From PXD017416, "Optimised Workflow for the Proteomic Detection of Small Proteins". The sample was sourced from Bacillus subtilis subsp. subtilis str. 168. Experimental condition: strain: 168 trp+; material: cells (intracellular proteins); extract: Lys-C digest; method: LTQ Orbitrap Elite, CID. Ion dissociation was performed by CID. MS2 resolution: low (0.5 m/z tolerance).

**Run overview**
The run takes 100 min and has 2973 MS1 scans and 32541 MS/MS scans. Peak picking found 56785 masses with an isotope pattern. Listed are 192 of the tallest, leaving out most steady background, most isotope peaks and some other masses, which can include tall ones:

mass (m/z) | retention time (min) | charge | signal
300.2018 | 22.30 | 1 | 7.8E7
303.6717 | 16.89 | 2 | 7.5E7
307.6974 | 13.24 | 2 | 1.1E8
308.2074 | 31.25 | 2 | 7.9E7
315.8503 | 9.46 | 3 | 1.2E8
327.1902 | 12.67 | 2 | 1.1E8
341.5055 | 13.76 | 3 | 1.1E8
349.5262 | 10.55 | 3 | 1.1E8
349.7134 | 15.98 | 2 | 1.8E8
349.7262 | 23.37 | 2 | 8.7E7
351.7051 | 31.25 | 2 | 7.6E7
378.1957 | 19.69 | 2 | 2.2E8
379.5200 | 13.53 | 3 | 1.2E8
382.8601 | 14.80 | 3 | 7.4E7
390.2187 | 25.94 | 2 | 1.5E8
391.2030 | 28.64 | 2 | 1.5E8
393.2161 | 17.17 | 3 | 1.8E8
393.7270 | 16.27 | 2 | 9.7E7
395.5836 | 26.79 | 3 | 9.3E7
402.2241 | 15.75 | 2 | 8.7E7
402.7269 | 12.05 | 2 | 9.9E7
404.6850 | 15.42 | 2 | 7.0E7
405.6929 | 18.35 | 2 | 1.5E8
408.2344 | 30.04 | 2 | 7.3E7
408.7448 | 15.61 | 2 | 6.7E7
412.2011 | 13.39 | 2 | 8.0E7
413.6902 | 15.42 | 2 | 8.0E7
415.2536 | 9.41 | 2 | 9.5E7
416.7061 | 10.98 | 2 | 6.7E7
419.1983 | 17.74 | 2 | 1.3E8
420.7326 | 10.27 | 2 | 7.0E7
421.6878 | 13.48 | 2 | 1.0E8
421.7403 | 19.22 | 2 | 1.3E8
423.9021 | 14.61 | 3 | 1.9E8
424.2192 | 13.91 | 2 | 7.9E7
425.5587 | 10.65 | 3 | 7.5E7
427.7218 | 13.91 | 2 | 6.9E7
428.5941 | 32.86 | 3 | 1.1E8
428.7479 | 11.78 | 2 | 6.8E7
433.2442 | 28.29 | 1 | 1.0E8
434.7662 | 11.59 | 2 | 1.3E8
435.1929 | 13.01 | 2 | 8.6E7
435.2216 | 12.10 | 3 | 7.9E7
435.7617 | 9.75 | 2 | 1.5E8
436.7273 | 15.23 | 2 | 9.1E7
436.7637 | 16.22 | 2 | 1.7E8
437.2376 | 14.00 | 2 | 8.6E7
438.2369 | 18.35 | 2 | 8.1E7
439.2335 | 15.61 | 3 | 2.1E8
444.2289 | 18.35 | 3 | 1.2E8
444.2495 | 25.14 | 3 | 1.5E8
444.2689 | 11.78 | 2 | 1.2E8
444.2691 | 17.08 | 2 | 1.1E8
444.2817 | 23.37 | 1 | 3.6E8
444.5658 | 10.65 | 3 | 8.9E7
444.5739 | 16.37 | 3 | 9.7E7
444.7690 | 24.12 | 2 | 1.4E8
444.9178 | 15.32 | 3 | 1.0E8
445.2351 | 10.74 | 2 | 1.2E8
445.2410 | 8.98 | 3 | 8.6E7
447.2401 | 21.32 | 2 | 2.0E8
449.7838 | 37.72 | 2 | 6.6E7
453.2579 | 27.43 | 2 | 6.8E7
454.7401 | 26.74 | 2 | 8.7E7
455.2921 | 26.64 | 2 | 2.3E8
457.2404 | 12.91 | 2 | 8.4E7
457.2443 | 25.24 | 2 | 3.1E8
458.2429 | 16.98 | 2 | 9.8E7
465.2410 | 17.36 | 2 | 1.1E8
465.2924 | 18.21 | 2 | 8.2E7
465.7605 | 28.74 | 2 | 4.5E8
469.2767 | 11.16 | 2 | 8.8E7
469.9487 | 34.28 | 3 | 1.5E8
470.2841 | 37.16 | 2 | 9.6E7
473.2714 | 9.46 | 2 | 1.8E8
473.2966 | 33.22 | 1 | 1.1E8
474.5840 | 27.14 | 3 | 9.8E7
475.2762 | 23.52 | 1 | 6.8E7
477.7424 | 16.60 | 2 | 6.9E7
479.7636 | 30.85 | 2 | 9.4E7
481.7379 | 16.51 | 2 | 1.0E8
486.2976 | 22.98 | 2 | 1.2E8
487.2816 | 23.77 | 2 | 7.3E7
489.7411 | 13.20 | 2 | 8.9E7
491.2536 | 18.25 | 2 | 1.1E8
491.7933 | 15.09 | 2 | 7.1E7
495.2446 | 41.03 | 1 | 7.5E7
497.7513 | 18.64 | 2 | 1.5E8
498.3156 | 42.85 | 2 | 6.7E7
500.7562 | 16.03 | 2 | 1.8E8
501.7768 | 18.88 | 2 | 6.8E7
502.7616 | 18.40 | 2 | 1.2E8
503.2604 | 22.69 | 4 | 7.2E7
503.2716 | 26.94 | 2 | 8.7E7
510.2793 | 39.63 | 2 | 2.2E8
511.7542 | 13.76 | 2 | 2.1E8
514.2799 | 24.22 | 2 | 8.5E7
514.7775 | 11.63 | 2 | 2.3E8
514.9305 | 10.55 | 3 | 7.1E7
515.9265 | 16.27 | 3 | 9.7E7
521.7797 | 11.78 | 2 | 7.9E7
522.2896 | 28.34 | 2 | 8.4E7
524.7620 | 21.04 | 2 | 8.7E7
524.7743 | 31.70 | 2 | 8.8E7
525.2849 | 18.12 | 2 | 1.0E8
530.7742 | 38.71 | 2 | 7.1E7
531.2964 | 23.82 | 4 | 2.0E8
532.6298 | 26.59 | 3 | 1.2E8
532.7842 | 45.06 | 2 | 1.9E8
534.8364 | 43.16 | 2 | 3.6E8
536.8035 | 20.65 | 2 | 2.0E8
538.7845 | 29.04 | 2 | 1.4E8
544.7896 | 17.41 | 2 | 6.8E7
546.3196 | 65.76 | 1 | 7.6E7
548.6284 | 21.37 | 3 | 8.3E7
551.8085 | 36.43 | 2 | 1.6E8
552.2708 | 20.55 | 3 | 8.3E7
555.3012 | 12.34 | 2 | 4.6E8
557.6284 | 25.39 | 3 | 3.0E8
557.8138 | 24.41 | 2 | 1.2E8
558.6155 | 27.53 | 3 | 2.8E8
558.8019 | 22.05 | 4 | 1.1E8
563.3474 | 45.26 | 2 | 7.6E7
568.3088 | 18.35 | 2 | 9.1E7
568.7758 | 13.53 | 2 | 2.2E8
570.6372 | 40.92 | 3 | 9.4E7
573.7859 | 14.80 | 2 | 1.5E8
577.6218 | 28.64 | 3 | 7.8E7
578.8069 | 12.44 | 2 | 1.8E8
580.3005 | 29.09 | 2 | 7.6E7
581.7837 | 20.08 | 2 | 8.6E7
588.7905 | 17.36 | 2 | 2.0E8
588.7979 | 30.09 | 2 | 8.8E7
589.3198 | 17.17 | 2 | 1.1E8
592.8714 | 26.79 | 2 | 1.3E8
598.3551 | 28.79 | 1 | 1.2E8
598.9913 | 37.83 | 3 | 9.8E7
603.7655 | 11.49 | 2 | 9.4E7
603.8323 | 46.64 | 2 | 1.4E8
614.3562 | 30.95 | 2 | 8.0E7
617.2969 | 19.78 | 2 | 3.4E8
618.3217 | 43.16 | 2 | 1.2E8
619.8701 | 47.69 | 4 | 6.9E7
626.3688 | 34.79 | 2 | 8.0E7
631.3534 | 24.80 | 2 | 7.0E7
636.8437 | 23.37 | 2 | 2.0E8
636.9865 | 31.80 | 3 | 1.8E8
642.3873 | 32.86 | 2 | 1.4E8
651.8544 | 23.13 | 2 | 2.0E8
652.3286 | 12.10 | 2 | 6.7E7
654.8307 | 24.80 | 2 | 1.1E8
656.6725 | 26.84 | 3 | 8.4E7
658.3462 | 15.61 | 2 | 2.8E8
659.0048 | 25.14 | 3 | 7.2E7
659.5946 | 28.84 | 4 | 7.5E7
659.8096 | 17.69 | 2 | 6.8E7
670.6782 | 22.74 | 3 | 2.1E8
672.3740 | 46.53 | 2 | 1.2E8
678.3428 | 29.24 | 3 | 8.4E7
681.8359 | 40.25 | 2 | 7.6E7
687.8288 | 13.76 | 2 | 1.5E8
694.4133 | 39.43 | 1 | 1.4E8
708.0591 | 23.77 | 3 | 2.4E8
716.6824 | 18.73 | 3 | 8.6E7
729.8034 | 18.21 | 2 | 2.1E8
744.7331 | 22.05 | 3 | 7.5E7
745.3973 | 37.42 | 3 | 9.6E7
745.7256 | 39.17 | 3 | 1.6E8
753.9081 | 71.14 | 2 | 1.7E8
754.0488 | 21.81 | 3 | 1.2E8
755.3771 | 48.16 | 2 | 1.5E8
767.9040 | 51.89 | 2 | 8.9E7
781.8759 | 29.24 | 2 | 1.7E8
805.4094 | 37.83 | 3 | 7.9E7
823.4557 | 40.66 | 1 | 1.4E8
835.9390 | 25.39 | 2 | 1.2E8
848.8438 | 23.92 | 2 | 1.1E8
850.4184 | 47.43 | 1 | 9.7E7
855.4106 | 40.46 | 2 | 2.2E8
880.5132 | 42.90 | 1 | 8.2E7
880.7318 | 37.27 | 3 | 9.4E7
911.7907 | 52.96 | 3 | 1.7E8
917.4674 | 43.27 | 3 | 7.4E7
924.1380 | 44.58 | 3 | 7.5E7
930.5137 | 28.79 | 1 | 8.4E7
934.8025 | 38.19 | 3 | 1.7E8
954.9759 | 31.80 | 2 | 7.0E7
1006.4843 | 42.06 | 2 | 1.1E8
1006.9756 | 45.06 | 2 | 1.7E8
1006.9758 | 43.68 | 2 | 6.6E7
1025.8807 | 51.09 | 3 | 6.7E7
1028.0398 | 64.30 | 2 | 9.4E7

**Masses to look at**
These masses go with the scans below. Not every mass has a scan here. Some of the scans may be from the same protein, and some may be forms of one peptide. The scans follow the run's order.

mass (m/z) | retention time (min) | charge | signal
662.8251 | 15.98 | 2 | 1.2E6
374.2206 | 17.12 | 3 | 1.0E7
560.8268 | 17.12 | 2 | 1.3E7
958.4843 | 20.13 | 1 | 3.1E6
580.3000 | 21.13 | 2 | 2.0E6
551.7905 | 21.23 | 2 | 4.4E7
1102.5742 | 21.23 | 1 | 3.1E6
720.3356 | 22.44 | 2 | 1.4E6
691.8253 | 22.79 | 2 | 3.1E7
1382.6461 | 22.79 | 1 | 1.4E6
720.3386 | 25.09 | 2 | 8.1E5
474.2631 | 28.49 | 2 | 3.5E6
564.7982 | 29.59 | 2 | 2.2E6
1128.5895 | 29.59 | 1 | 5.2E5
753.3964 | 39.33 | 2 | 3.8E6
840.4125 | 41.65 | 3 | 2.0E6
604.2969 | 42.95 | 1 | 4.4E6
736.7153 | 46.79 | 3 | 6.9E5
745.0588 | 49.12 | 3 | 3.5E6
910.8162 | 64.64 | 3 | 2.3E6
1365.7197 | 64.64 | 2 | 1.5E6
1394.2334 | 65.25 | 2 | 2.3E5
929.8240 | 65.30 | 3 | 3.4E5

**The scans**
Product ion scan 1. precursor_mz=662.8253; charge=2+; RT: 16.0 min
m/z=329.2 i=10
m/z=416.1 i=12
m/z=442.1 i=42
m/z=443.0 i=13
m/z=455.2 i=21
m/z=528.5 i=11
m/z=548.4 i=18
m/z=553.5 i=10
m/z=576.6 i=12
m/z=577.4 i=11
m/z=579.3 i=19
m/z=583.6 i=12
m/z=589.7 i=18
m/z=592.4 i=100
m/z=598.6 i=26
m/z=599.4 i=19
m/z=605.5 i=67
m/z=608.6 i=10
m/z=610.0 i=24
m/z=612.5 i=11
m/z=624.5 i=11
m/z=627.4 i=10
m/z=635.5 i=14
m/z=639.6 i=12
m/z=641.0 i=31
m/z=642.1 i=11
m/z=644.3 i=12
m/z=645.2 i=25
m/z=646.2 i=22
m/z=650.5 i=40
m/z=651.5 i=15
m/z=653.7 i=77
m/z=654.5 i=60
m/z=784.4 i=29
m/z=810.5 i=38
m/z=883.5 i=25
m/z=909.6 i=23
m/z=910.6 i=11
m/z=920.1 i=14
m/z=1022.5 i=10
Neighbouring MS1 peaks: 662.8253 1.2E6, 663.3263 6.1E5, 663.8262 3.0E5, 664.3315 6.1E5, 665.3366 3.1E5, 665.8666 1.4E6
Match: [Delta:H(2)C(2)]-DANDVC[Carbamidomethyl]AHIRK - uncertain
Source protein: Triosephosphate isomerase (tpiA, P27876), if the peptide is right
Labelled peaks: 416.1 y3 +IRK | 553.5 y4 +H | 624.5 y5 +A | 784.4 y6 +C[Carbamidomethyl] | 883.5 y7 +V | 592.4 y10 2+ +AND | 442.1 b4 | 1022.5 b9 | 653.7 prec-H2O 2+ | 443.0 b4 isotope

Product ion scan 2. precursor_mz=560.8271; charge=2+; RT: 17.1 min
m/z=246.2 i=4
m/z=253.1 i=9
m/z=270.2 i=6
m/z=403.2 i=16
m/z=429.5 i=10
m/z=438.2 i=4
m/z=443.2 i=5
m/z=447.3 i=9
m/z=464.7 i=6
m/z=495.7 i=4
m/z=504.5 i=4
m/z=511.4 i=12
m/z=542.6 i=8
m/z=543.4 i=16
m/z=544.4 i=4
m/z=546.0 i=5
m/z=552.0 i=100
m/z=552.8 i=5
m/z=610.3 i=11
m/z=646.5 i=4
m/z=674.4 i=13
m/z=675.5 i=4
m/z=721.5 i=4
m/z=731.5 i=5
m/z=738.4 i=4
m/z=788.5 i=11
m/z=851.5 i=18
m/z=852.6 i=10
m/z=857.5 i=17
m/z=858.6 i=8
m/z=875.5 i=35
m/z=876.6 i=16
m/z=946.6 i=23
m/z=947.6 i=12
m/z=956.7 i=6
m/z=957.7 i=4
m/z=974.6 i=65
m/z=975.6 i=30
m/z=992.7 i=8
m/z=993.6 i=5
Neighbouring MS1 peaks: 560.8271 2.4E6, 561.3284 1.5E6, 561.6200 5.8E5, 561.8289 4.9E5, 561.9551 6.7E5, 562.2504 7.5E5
Match: LRIQYGGSVK - secure
Source protein: Triosephosphate isomerase (tpiA, P27876)
Labelled peaks: 246.2 y2 +VK | 447.3 y5 +GGS | 610.3 y6 +Y | 738.4 y7 +Q | 851.5 y8 +I | 504.5 y9 2+ +R | 270.2 b2 +LR | 511.4 b4 +IQ | 674.4 b5 +Y | 731.5 b6 +G | 788.5 b7 +G | 875.5 b8 +S | 974.6 b9 +V | 721.5 y7-NH3 | 253.1 b2-NH3 | 857.5 b8-H2O | 956.7 b9-H2O | 646.5 a5 | 946.6 a9 | 552.0 prec-H2O 2+ | 675.5 b5 isotope | 852.6 y8 isotope | 858.6 b8-H2O isotope | 876.6 b8 isotope | 975.6 b9 isotope

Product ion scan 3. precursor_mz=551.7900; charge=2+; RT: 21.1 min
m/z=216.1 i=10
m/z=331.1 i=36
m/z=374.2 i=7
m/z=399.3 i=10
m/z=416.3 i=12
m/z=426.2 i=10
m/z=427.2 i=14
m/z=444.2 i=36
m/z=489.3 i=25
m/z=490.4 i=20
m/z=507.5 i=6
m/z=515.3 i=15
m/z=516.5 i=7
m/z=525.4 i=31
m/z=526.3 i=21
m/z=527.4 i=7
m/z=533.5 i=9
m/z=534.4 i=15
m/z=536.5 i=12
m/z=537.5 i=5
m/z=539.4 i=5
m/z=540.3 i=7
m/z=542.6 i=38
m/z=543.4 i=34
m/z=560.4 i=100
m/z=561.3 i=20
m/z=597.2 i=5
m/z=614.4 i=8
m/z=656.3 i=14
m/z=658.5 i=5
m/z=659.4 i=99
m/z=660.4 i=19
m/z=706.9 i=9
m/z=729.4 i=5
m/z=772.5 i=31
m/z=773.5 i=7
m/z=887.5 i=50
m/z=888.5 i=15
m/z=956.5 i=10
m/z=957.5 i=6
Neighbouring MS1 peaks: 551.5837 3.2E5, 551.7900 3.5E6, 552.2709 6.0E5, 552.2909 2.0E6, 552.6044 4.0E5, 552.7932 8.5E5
Match: TNDLVADQVK - secure
Source protein: Triosephosphate isomerase (tpiA, P27876)
Labelled peaks: 374.2 y3 +QVK | 489.3 y4 +D | 560.4 y5 +A | 659.4 y6 +V | 772.5 y7 +L | 887.5 y8 +D | 216.1 b2 +TN | 331.1 b3 +D | 444.2 b4 +L | 614.4 b6 +VA | 729.4 b7 +D | 956.5 b9 +QV | 426.2 b4-H2O | 427.2 b4-NH3 | 525.4 b5-H2O | 597.2 b6-NH3 | 416.3 a4 | 515.3 a5 | 542.6 prec-H2O 2+ | 561.3 y5 isotope | 660.4 y6 isotope | 773.5 y7 isotope | 888.5 y8 isotope | 957.5 b9 isotope

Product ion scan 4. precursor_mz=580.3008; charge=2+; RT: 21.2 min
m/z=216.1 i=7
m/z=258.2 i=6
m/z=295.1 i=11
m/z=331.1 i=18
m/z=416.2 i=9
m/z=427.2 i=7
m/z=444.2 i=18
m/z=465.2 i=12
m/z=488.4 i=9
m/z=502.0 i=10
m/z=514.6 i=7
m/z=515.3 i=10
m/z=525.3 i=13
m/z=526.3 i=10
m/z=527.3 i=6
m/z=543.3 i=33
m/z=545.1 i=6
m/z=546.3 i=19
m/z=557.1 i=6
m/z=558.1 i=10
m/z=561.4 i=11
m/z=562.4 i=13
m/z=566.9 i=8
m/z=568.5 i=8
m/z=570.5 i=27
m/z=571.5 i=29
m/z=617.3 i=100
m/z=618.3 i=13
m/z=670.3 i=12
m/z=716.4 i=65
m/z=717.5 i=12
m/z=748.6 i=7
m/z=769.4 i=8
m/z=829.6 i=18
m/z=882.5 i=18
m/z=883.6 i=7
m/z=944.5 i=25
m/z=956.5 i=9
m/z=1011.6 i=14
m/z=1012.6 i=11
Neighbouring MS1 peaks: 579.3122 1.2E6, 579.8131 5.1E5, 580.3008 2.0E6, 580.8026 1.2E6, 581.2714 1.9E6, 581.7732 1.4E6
Relative to scan 3, the neutral mass is about 57.02 Da heavier. Shared peaks include scan 3's b2, b3 and b4. Moved by the same mass: scan 3's y4 to 546.3, y5 to 617.3, y6 to 716.4, y7 to 829.6, y8 to 944.5.
Match: TNDLVAD[Carbamidomethyl]QVK - favoured
Source protein: Triosephosphate isomerase (tpiA, P27876), if the peptide is right
Labelled peaks: 546.3 y4 | 617.3 y5 +A | 716.4 y6 +V | 829.6 y7 +L | 944.5 y8 +D | 216.1 b2 +TN | 331.1 b3 +D | 444.2 b4 +L | 543.3 b5 +V | 427.2 b4-NH3 | 525.3 b5-H2O | 769.4 b7-NH3 | 416.2 a4 | 515.3 a5 | 571.5 prec-H2O 2+ | 618.3 y5 isotope | 717.5 y6 isotope

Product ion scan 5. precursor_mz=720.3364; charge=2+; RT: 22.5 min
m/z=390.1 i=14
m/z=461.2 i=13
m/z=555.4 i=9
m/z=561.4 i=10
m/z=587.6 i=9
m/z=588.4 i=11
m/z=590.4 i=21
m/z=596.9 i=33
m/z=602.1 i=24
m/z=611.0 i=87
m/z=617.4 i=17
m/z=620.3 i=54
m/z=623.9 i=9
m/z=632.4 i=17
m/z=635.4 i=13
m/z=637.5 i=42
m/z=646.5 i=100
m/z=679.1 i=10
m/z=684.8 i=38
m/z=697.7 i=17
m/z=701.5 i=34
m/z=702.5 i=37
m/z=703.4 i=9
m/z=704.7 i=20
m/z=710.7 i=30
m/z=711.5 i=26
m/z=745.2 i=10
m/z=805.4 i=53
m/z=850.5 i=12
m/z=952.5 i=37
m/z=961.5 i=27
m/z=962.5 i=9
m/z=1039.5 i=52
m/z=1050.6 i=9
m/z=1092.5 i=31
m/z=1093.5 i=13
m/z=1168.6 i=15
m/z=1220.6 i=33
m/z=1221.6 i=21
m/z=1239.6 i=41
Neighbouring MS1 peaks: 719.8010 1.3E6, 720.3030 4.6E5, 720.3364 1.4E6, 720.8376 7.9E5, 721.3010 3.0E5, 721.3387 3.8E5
Match: TVAESFSQEAAD[Carbamidomethyl]K - favoured
Source protein: Triosephosphate isomerase (tpiA, P27876), if the peptide is right
Labelled peaks: 390.1 y3 +AD[Carbamidomethyl]K | 461.2 y4 +A | 590.4 y5 +E | 805.4 y7 +SQ | 952.5 y8 +F | 1039.5 y9 +S | 1168.6 y10 +E | 1239.6 y11 +A | 620.3 y11 2+ | 635.4 b6 | 850.5 b8 +SQ | 1050.6 b10 +EA | 617.4 b6-H2O | 961.5 b9-H2O | 711.5 prec-H2O 2+ | 962.5 b9-H2O isotope

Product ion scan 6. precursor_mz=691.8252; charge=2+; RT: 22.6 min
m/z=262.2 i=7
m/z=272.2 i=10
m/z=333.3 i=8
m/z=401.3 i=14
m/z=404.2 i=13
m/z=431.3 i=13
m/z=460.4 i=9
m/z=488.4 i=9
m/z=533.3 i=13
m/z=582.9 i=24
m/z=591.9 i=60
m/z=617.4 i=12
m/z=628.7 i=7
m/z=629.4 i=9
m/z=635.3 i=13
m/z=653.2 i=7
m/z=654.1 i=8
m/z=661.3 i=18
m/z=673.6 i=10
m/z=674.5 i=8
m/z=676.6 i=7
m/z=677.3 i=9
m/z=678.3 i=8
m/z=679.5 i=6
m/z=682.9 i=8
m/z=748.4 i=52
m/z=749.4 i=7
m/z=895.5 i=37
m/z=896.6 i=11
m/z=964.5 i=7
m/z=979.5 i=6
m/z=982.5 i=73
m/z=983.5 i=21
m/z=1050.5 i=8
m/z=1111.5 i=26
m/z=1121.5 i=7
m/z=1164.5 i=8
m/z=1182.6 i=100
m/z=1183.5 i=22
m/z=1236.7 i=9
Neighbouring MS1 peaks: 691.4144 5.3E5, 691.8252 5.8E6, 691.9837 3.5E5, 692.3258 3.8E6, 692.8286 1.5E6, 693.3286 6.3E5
Match: TVAESFSQEAADK - secure
Source protein: Triosephosphate isomerase (tpiA, P27876)
Labelled peaks: 262.2 y2 +DK | 333.3 y3 +A | 404.2 y4 +A | 533.3 y5 +E | 661.3 y6 +Q | 748.4 y7 +S | 895.5 y8 +F | 982.5 y9 +S | 1111.5 y10 +E | 1182.6 y11 +A | 591.9 y11 2+ | 272.2 b3 +TVA | 401.3 b4 +E | 488.4 b5 +S | 635.3 b6 +F | 979.5 b9 +SQE | 1050.5 b10 +A | 1121.5 b11 +A | 1236.7 b12 +D | 964.5 y9-H2O | 1164.5 y11-H2O | 582.9 y11-H2O 2+ | 460.4 a5 | 682.9 prec-H2O 2+ | 749.4 y7 isotope | 896.6 y8 isotope | 983.5 y9 isotope | 1183.5 y11 isotope

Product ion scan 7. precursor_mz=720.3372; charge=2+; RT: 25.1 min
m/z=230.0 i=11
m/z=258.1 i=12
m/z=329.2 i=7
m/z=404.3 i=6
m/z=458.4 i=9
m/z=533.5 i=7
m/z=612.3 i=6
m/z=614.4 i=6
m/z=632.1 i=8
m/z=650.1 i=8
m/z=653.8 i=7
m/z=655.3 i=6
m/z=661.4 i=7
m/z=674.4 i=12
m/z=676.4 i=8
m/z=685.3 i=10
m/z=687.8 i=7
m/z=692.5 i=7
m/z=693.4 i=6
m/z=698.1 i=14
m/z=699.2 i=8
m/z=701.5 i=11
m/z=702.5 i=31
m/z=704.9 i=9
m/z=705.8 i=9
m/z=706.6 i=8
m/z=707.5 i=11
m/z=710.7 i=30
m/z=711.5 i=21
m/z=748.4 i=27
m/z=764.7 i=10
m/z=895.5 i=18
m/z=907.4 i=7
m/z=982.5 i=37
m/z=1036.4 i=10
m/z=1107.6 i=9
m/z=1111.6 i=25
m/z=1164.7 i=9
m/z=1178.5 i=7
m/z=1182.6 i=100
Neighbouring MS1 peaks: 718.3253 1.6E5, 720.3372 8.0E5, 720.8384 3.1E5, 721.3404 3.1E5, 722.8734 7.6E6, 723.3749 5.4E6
Match: [Carbamidomethyl]-TVAESFSQEAADK - uncertain
Source protein: Triosephosphate isomerase (tpiA, P27876), if the peptide is right
Labelled peaks: 404.3 y4 | 533.5 y5 +E | 661.4 y6 +Q | 748.4 y7 +S | 895.5 y8 +F | 982.5 y9 +S | 1111.6 y10 +E | 1182.6 y11 +A | 258.1 b2 +[Carbamidomethyl]-TV | 329.2 b3 +A | 458.4 b4 +E | 692.5 b6 +SF | 907.4 b8 +SQ | 1036.4 b9 +E | 1107.6 b10 +A | 1178.5 b11 +A | 674.4 b6-H2O

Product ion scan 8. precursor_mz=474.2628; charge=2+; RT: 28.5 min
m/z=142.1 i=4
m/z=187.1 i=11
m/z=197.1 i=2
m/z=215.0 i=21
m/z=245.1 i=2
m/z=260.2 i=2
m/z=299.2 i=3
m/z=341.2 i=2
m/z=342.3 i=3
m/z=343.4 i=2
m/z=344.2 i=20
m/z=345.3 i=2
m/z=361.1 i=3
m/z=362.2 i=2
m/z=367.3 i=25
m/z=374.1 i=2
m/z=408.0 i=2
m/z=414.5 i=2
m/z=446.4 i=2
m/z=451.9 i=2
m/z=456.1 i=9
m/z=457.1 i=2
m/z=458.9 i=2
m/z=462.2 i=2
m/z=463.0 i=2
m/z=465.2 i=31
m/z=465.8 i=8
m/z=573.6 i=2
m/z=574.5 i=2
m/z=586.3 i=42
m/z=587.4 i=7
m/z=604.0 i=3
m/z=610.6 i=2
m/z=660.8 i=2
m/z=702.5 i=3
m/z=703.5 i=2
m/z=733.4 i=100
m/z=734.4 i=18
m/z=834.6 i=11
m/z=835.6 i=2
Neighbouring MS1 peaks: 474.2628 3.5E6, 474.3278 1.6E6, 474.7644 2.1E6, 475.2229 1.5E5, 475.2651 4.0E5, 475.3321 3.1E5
Match: ITFPDGAVK - secure
Source protein: Threonine--tRNA ligase 1 (thrS, P18255)
Labelled peaks: 586.3 y6 | 733.4 y7 +F | 367.3 y7 2+ | 834.6 y8 +T | 215.0 b2 +IT | 702.5 b7 | 299.2 y3-H2O | 197.1 b2-H2O | 344.2 b3-H2O | 187.1 a2 | 465.2 prec-H2O 2+ | 587.4 y6 isotope | 734.4 y7 isotope | 835.6 y8 isotope

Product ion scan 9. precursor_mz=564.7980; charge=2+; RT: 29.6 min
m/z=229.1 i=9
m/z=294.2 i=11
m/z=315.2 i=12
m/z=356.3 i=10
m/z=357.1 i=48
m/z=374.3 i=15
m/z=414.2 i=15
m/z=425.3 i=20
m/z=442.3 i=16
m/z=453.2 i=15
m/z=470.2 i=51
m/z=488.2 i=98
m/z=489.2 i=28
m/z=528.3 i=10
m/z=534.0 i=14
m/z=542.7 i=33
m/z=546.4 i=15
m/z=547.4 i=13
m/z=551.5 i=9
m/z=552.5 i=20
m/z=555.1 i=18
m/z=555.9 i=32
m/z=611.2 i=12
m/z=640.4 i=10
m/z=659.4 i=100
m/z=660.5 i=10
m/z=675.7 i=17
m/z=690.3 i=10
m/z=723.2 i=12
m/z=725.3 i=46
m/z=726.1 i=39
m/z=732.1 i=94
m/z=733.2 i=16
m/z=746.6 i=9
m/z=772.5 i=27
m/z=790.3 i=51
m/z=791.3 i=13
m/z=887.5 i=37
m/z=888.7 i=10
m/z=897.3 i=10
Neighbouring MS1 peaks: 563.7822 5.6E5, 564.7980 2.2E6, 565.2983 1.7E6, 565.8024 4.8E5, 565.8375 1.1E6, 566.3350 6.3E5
Relative to scan 3, this peptide measures about 26.02 Da heavier. Shared peaks include scan 3's y3, y4, y6, y7 and y8. Shifted by that mass: scan 3's b3 to 357.1, b4 to 470.2, b6 to 640.4.
Match: [Delta:H(2)C(2)]-TNDLVADQVK - probable
Source protein: Triosephosphate isomerase (tpiA, P27876)
Labelled peaks: 374.3 y3 +QVK | 489.2 y4 +D | 659.4 y6 +VA | 772.5 y7 +L | 887.5 y8 +D | 357.1 b3 +[Delta:H(2)C(2)]-TND | 470.2 b4 +L | 640.4 b6 +VA | 229.1 y2-NH3 | 356.3 y3-H2O | 453.2 b4-NH3 | 442.3 a4 | 555.9 prec-H2O 2+ | 660.5 y6 isotope | 888.7 y8 isotope

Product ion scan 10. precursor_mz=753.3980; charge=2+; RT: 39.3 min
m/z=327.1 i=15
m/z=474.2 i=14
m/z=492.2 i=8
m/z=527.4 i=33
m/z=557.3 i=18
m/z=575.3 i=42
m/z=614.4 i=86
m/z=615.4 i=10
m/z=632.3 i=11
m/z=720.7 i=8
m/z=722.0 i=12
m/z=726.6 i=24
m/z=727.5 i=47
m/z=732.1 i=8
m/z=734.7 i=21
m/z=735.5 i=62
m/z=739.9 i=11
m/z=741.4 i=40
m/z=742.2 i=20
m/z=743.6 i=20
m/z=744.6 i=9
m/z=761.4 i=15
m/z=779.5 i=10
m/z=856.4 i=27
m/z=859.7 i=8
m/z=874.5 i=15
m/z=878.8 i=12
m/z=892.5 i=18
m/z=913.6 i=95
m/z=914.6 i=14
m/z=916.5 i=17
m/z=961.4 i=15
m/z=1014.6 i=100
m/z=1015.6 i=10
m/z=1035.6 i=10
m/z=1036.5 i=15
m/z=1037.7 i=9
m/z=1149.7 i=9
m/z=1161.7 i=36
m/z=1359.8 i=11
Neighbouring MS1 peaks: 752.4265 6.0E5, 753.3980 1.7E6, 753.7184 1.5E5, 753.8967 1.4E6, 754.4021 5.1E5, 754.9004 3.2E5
Match: ESGAFTGEISPVALK - secure
Source protein: Triosephosphate isomerase (tpiA, P27876)
Labelled peaks: 527.4 y5 | 614.4 y6 +S | 727.5 y7 +I | 856.4 y8 +E | 913.6 y9 +G | 1014.6 y10 +T | 1161.7 y11 +F | 492.2 b5 | 779.5 b8 +TGE | 892.5 b9 +I | 327.1 b4-H2O | 474.2 b5-H2O | 575.3 b6-H2O | 632.3 b7-H2O | 761.4 b8-H2O | 874.5 b9-H2O | 961.4 b10-H2O | 1359.8 b14 or y14-NH3 | 615.4 y6 isotope | 914.6 y9 isotope | 1015.6 y10 isotope

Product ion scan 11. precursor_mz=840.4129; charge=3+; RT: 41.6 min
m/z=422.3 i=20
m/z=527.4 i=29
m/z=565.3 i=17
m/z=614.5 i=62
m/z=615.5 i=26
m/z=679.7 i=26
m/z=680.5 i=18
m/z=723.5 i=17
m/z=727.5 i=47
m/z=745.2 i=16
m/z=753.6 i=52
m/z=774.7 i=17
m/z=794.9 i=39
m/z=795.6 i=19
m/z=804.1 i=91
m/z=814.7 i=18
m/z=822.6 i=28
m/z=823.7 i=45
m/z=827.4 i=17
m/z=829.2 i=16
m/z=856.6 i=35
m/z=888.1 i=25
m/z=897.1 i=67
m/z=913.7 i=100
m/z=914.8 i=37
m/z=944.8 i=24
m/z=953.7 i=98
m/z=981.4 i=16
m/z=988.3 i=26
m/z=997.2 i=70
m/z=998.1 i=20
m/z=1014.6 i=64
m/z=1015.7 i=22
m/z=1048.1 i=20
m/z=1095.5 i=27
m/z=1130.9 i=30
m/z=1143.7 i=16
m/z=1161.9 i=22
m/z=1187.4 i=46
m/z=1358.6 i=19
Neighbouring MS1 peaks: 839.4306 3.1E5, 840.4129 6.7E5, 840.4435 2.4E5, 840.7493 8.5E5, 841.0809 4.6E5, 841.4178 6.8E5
Relative to scan 10, this peptide measures about 1013.44 Da heavier. Shared peaks include that scan's y5, y6, y7, y8, y9, y10 and y11.
Match: VGAQNMHFEESGAFTGEISPVALK - secure
Source protein: Triosephosphate isomerase (tpiA, P27876)
Labelled peaks: 527.4 y5 | 614.5 y6 +S | 727.5 y7 +I | 856.6 y8 +E | 913.7 y9 +G | 1014.6 y10 +T | 1161.9 y11 +F | 1358.6 b13 | 804.1 b15 2+ +FT | 897.1 b17 2+ +GE | 953.7 b18 2+ +I | 997.2 b19 2+ +S | 1095.5 b21 2+ +PV | 1130.9 b22 2+ +A | 1187.4 b23 2+ +L | 1143.7 y11-H2O | 794.9 b15-H2O 2+ | 823.7 b16-H2O 2+ | 888.1 b17-H2O 2+ | 753.6 y15 2+ or b14 2+ | 615.5 y6 isotope | 914.8 y9 isotope | 1015.7 y10 isotope

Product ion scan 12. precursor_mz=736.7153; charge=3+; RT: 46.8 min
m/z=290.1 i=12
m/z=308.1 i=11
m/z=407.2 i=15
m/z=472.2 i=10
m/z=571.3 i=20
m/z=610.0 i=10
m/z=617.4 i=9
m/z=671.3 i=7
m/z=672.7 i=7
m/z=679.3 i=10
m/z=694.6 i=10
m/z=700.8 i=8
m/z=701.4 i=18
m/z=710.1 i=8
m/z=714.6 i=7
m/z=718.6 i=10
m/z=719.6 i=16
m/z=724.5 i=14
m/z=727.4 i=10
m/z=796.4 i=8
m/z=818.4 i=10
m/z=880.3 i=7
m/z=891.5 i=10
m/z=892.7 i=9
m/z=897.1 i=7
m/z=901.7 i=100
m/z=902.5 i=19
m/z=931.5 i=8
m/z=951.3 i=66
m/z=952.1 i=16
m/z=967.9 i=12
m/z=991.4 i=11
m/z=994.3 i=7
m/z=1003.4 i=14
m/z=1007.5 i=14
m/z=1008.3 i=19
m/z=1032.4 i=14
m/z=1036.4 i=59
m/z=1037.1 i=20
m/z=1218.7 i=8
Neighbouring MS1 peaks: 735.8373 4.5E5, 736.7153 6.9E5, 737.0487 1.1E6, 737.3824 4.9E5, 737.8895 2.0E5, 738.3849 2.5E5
Match: no confident match

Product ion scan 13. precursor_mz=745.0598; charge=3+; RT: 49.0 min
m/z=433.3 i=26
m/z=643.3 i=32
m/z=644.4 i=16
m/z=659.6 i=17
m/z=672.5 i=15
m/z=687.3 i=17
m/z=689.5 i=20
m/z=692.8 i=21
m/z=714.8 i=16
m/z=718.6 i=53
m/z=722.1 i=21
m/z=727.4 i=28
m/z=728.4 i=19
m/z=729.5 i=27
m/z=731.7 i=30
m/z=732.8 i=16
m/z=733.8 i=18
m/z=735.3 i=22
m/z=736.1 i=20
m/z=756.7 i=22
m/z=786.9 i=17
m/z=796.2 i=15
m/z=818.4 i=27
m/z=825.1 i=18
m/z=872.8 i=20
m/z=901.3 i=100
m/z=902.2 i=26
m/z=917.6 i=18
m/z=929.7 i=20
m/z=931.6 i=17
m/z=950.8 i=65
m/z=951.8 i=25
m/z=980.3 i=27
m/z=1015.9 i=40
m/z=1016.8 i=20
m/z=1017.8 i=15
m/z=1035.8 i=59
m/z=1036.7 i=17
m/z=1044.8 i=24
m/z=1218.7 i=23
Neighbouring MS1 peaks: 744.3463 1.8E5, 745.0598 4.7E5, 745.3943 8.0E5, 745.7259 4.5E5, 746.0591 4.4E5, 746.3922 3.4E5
Match: [Delta:H(2)C(2)]-HGIVPIIC[Carbamidomethyl]VGETLEEREAGK - probable
Source protein: Triosephosphate isomerase (tpiA, P27876)
Labelled peaks: 689.5 y6 | 818.4 y7 +E | 931.6 y8 +L | 1218.7 y11 +GET | 659.6 y12 2+ +V | 796.2 y14 2+ +IC[Carbamidomethyl] | 901.3 y16 2+ +PI | 950.8 y17 2+ +V | 1035.8 y19 2+ +GI | 433.3 b4 | 756.7 b7 +PII | 980.3 b17 2+ | 1015.9 b18 2+ +A | 643.3 b6 or b12-H2O 2+

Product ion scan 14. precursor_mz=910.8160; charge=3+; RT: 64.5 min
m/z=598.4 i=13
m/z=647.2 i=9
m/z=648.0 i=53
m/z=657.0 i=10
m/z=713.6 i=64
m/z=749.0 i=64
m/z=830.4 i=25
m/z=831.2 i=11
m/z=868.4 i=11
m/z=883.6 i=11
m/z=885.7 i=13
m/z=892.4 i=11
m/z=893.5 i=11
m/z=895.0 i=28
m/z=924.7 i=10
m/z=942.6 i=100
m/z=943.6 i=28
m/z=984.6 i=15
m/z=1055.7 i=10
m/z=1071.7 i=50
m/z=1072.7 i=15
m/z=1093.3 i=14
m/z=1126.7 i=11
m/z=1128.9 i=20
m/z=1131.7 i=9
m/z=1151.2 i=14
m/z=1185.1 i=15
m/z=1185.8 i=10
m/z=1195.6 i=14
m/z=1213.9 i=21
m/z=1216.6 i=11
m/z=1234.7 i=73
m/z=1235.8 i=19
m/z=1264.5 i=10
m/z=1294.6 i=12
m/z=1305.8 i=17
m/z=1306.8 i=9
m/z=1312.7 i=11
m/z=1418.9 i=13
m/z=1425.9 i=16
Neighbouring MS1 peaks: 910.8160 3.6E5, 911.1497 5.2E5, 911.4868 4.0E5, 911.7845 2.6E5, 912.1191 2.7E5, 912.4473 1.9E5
Match: GLAGLSEEQVAASVIAYEPIWAIGTGK - probable
Source protein: Triosephosphate isomerase (tpiA, P27876)
Labelled peaks: 942.6 y9 | 1071.7 y10 +E | 1234.7 y11 +Y | 1305.8 y12 +A | 1418.9 y13 +I | 984.6 b10 | 1055.7 b11 +A | 1126.7 b12 +A | 1312.7 b14 +SV | 657.0 b14 2+ | 1425.9 b15 +I | 713.6 b15 2+ | 749.0 b16 2+ +A | 895.0 b18 2+ +YE | 1093.3 b21 2+ +PIW | 1128.9 b22 2+ +A | 1185.1 b23 2+ +I | 1213.9 b24 2+ +G | 1264.5 b25 2+ +T | 924.7 y9-H2O | 1151.2 y22-H2O 2+ | 868.4 b9-NH3 | 598.4 b13-H2O 2+ | 648.0 b14-H2O 2+ | 1072.7 y10 isotope | 1235.8 y11 isotope | 1306.8 y12 isotope

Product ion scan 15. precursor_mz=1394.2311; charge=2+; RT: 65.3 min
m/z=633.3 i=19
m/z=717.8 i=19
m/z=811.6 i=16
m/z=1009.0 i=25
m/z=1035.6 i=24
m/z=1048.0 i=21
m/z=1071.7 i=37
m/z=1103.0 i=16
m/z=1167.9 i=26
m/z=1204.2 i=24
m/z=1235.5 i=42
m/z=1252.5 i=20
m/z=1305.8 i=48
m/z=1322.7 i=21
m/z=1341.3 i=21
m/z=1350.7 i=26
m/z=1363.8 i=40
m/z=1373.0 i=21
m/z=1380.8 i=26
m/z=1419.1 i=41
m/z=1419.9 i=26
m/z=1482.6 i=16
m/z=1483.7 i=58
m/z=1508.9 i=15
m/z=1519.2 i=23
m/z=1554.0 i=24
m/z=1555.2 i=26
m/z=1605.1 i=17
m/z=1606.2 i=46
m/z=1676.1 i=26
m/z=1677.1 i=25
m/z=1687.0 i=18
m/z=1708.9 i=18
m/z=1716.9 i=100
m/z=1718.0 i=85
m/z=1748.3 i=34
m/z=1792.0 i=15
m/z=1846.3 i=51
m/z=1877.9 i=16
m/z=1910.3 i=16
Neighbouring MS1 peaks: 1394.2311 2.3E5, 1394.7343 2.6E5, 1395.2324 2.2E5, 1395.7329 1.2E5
Match: [Carbamidomethyl]-GLAGLSEEQVAASVIAYEPIWAIGTGK - outside chance
Source protein: Triosephosphate isomerase (tpiA, P27876), if the peptide is right
Labelled peaks: 1071.7 y10 | 1305.8 y12 +AY | 1419.1 y13 +I | 1605.1 y15 +SV | 1676.1 y16 +A | 1846.3 y18 +VA | 1554.0 b16 | 1716.9 b17 +Y | 1419.9 y13 isotope | 1555.2 b16 isotope | 1677.1 y16 isotope | 1718.0 b17 isotope

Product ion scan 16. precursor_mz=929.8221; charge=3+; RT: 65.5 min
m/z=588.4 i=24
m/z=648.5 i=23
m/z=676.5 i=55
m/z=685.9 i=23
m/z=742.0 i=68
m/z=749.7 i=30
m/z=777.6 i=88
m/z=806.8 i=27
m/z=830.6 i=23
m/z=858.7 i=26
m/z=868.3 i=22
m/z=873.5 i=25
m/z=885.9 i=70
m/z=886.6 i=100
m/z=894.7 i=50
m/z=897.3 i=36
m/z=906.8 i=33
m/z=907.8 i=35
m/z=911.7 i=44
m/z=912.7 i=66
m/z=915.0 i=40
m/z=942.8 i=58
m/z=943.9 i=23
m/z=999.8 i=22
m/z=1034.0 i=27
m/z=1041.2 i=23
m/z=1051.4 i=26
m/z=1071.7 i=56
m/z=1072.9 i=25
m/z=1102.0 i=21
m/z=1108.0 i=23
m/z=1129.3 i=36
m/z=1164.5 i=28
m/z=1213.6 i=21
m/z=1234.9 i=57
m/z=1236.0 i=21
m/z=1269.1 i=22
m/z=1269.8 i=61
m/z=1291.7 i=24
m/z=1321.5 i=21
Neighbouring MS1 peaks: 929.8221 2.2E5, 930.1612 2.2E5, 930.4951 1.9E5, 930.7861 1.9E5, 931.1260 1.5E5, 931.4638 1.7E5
Match: [Carbamidomethyl]-GLAGLSEEQVAASVIAYEPIWAIGTGK - outside chance; alternatively GLAGLSEE[Carbamidomethyl]QVAASVIAYEPIWAIGTGK - outside chance; alternatively GLAGLSE[Carbamidomethyl]EQVAASVIAYEPIWAIGTGK - outside chance
Positional isomers that this scan does not fully resolve.
Source protein: Triosephosphate isomerase (tpiA, P27876), if the peptide is right
Labelled peaks for the first candidate: 942.8 y9 | 1071.7 y10 +E | 1234.9 y11 +Y | 742.0 b15 2+ | 777.6 b16 2+ +A | 1213.6 b23 2+ | 1321.5 b26 2+ +GTG | 1108.0 y21-H2O 2+ | 676.5 b14-H2O 2+ | 943.9 y9 isotope | 1236.0 y11 isotope

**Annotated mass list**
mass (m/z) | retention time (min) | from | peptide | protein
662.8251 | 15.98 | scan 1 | [Delta:H(2)C(2)]-DANDVC[Carbamidomethyl]AHIRK (only a guess) | tpiA, if the peptide is right
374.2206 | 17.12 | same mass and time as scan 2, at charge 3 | LRIQYGGSVK | tpiA
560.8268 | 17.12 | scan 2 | LRIQYGGSVK | tpiA
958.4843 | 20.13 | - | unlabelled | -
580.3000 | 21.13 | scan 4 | TNDLVAD[Carbamidomethyl]QVK (uncertain) | tpiA, if the peptide is right
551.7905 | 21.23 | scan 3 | TNDLVADQVK | tpiA
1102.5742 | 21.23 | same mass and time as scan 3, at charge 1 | TNDLVADQVK | tpiA
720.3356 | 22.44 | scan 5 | TVAESFSQEAAD[Carbamidomethyl]K (uncertain) | tpiA, if the peptide is right
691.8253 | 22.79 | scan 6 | TVAESFSQEAADK | tpiA
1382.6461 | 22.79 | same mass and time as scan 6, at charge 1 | TVAESFSQEAADK | tpiA
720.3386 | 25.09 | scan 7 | [Carbamidomethyl]-TVAESFSQEAADK (only a guess) | tpiA, if the peptide is right
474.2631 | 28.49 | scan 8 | ITFPDGAVK | thrS
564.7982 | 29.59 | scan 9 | [Delta:H(2)C(2)]-TNDLVADQVK | tpiA
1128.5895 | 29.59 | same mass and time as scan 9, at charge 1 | [Delta:H(2)C(2)]-TNDLVADQVK | tpiA
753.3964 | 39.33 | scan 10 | ESGAFTGEISPVALK | tpiA
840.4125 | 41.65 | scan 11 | VGAQNMHFEESGAFTGEISPVALK | tpiA
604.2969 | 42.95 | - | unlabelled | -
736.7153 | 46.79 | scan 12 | unlabelled | -
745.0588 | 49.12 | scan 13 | [Delta:H(2)C(2)]-HGIVPIIC[Carbamidomethyl]VGETLEEREAGK | tpiA
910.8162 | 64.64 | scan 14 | GLAGLSEEQVAASVIAYEPIWAIGTGK | tpiA
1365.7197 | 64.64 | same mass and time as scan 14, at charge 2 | GLAGLSEEQVAASVIAYEPIWAIGTGK | tpiA
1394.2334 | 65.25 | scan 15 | [Carbamidomethyl]-GLAGLSEEQVAASVIAYEPIWAIGTGK (only a guess) | tpiA, if the peptide is right
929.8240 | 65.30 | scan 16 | [Carbamidomethyl]-GLAGLSEEQVAASVIAYEPIWAIGTGK (only a guess) | tpiA, if the peptide is right

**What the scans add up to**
- Scans 2, 3, 6, 9, 10, 11, 13 and 14: 7 peptides of Triosephosphate isomerase (tpiA, P27876). These scans cover residues 61-84, 119-148, 150-176 and 193-215 of its 253 residues. Scans 1, 4, 5, 7, 15 and 16 may belong here too.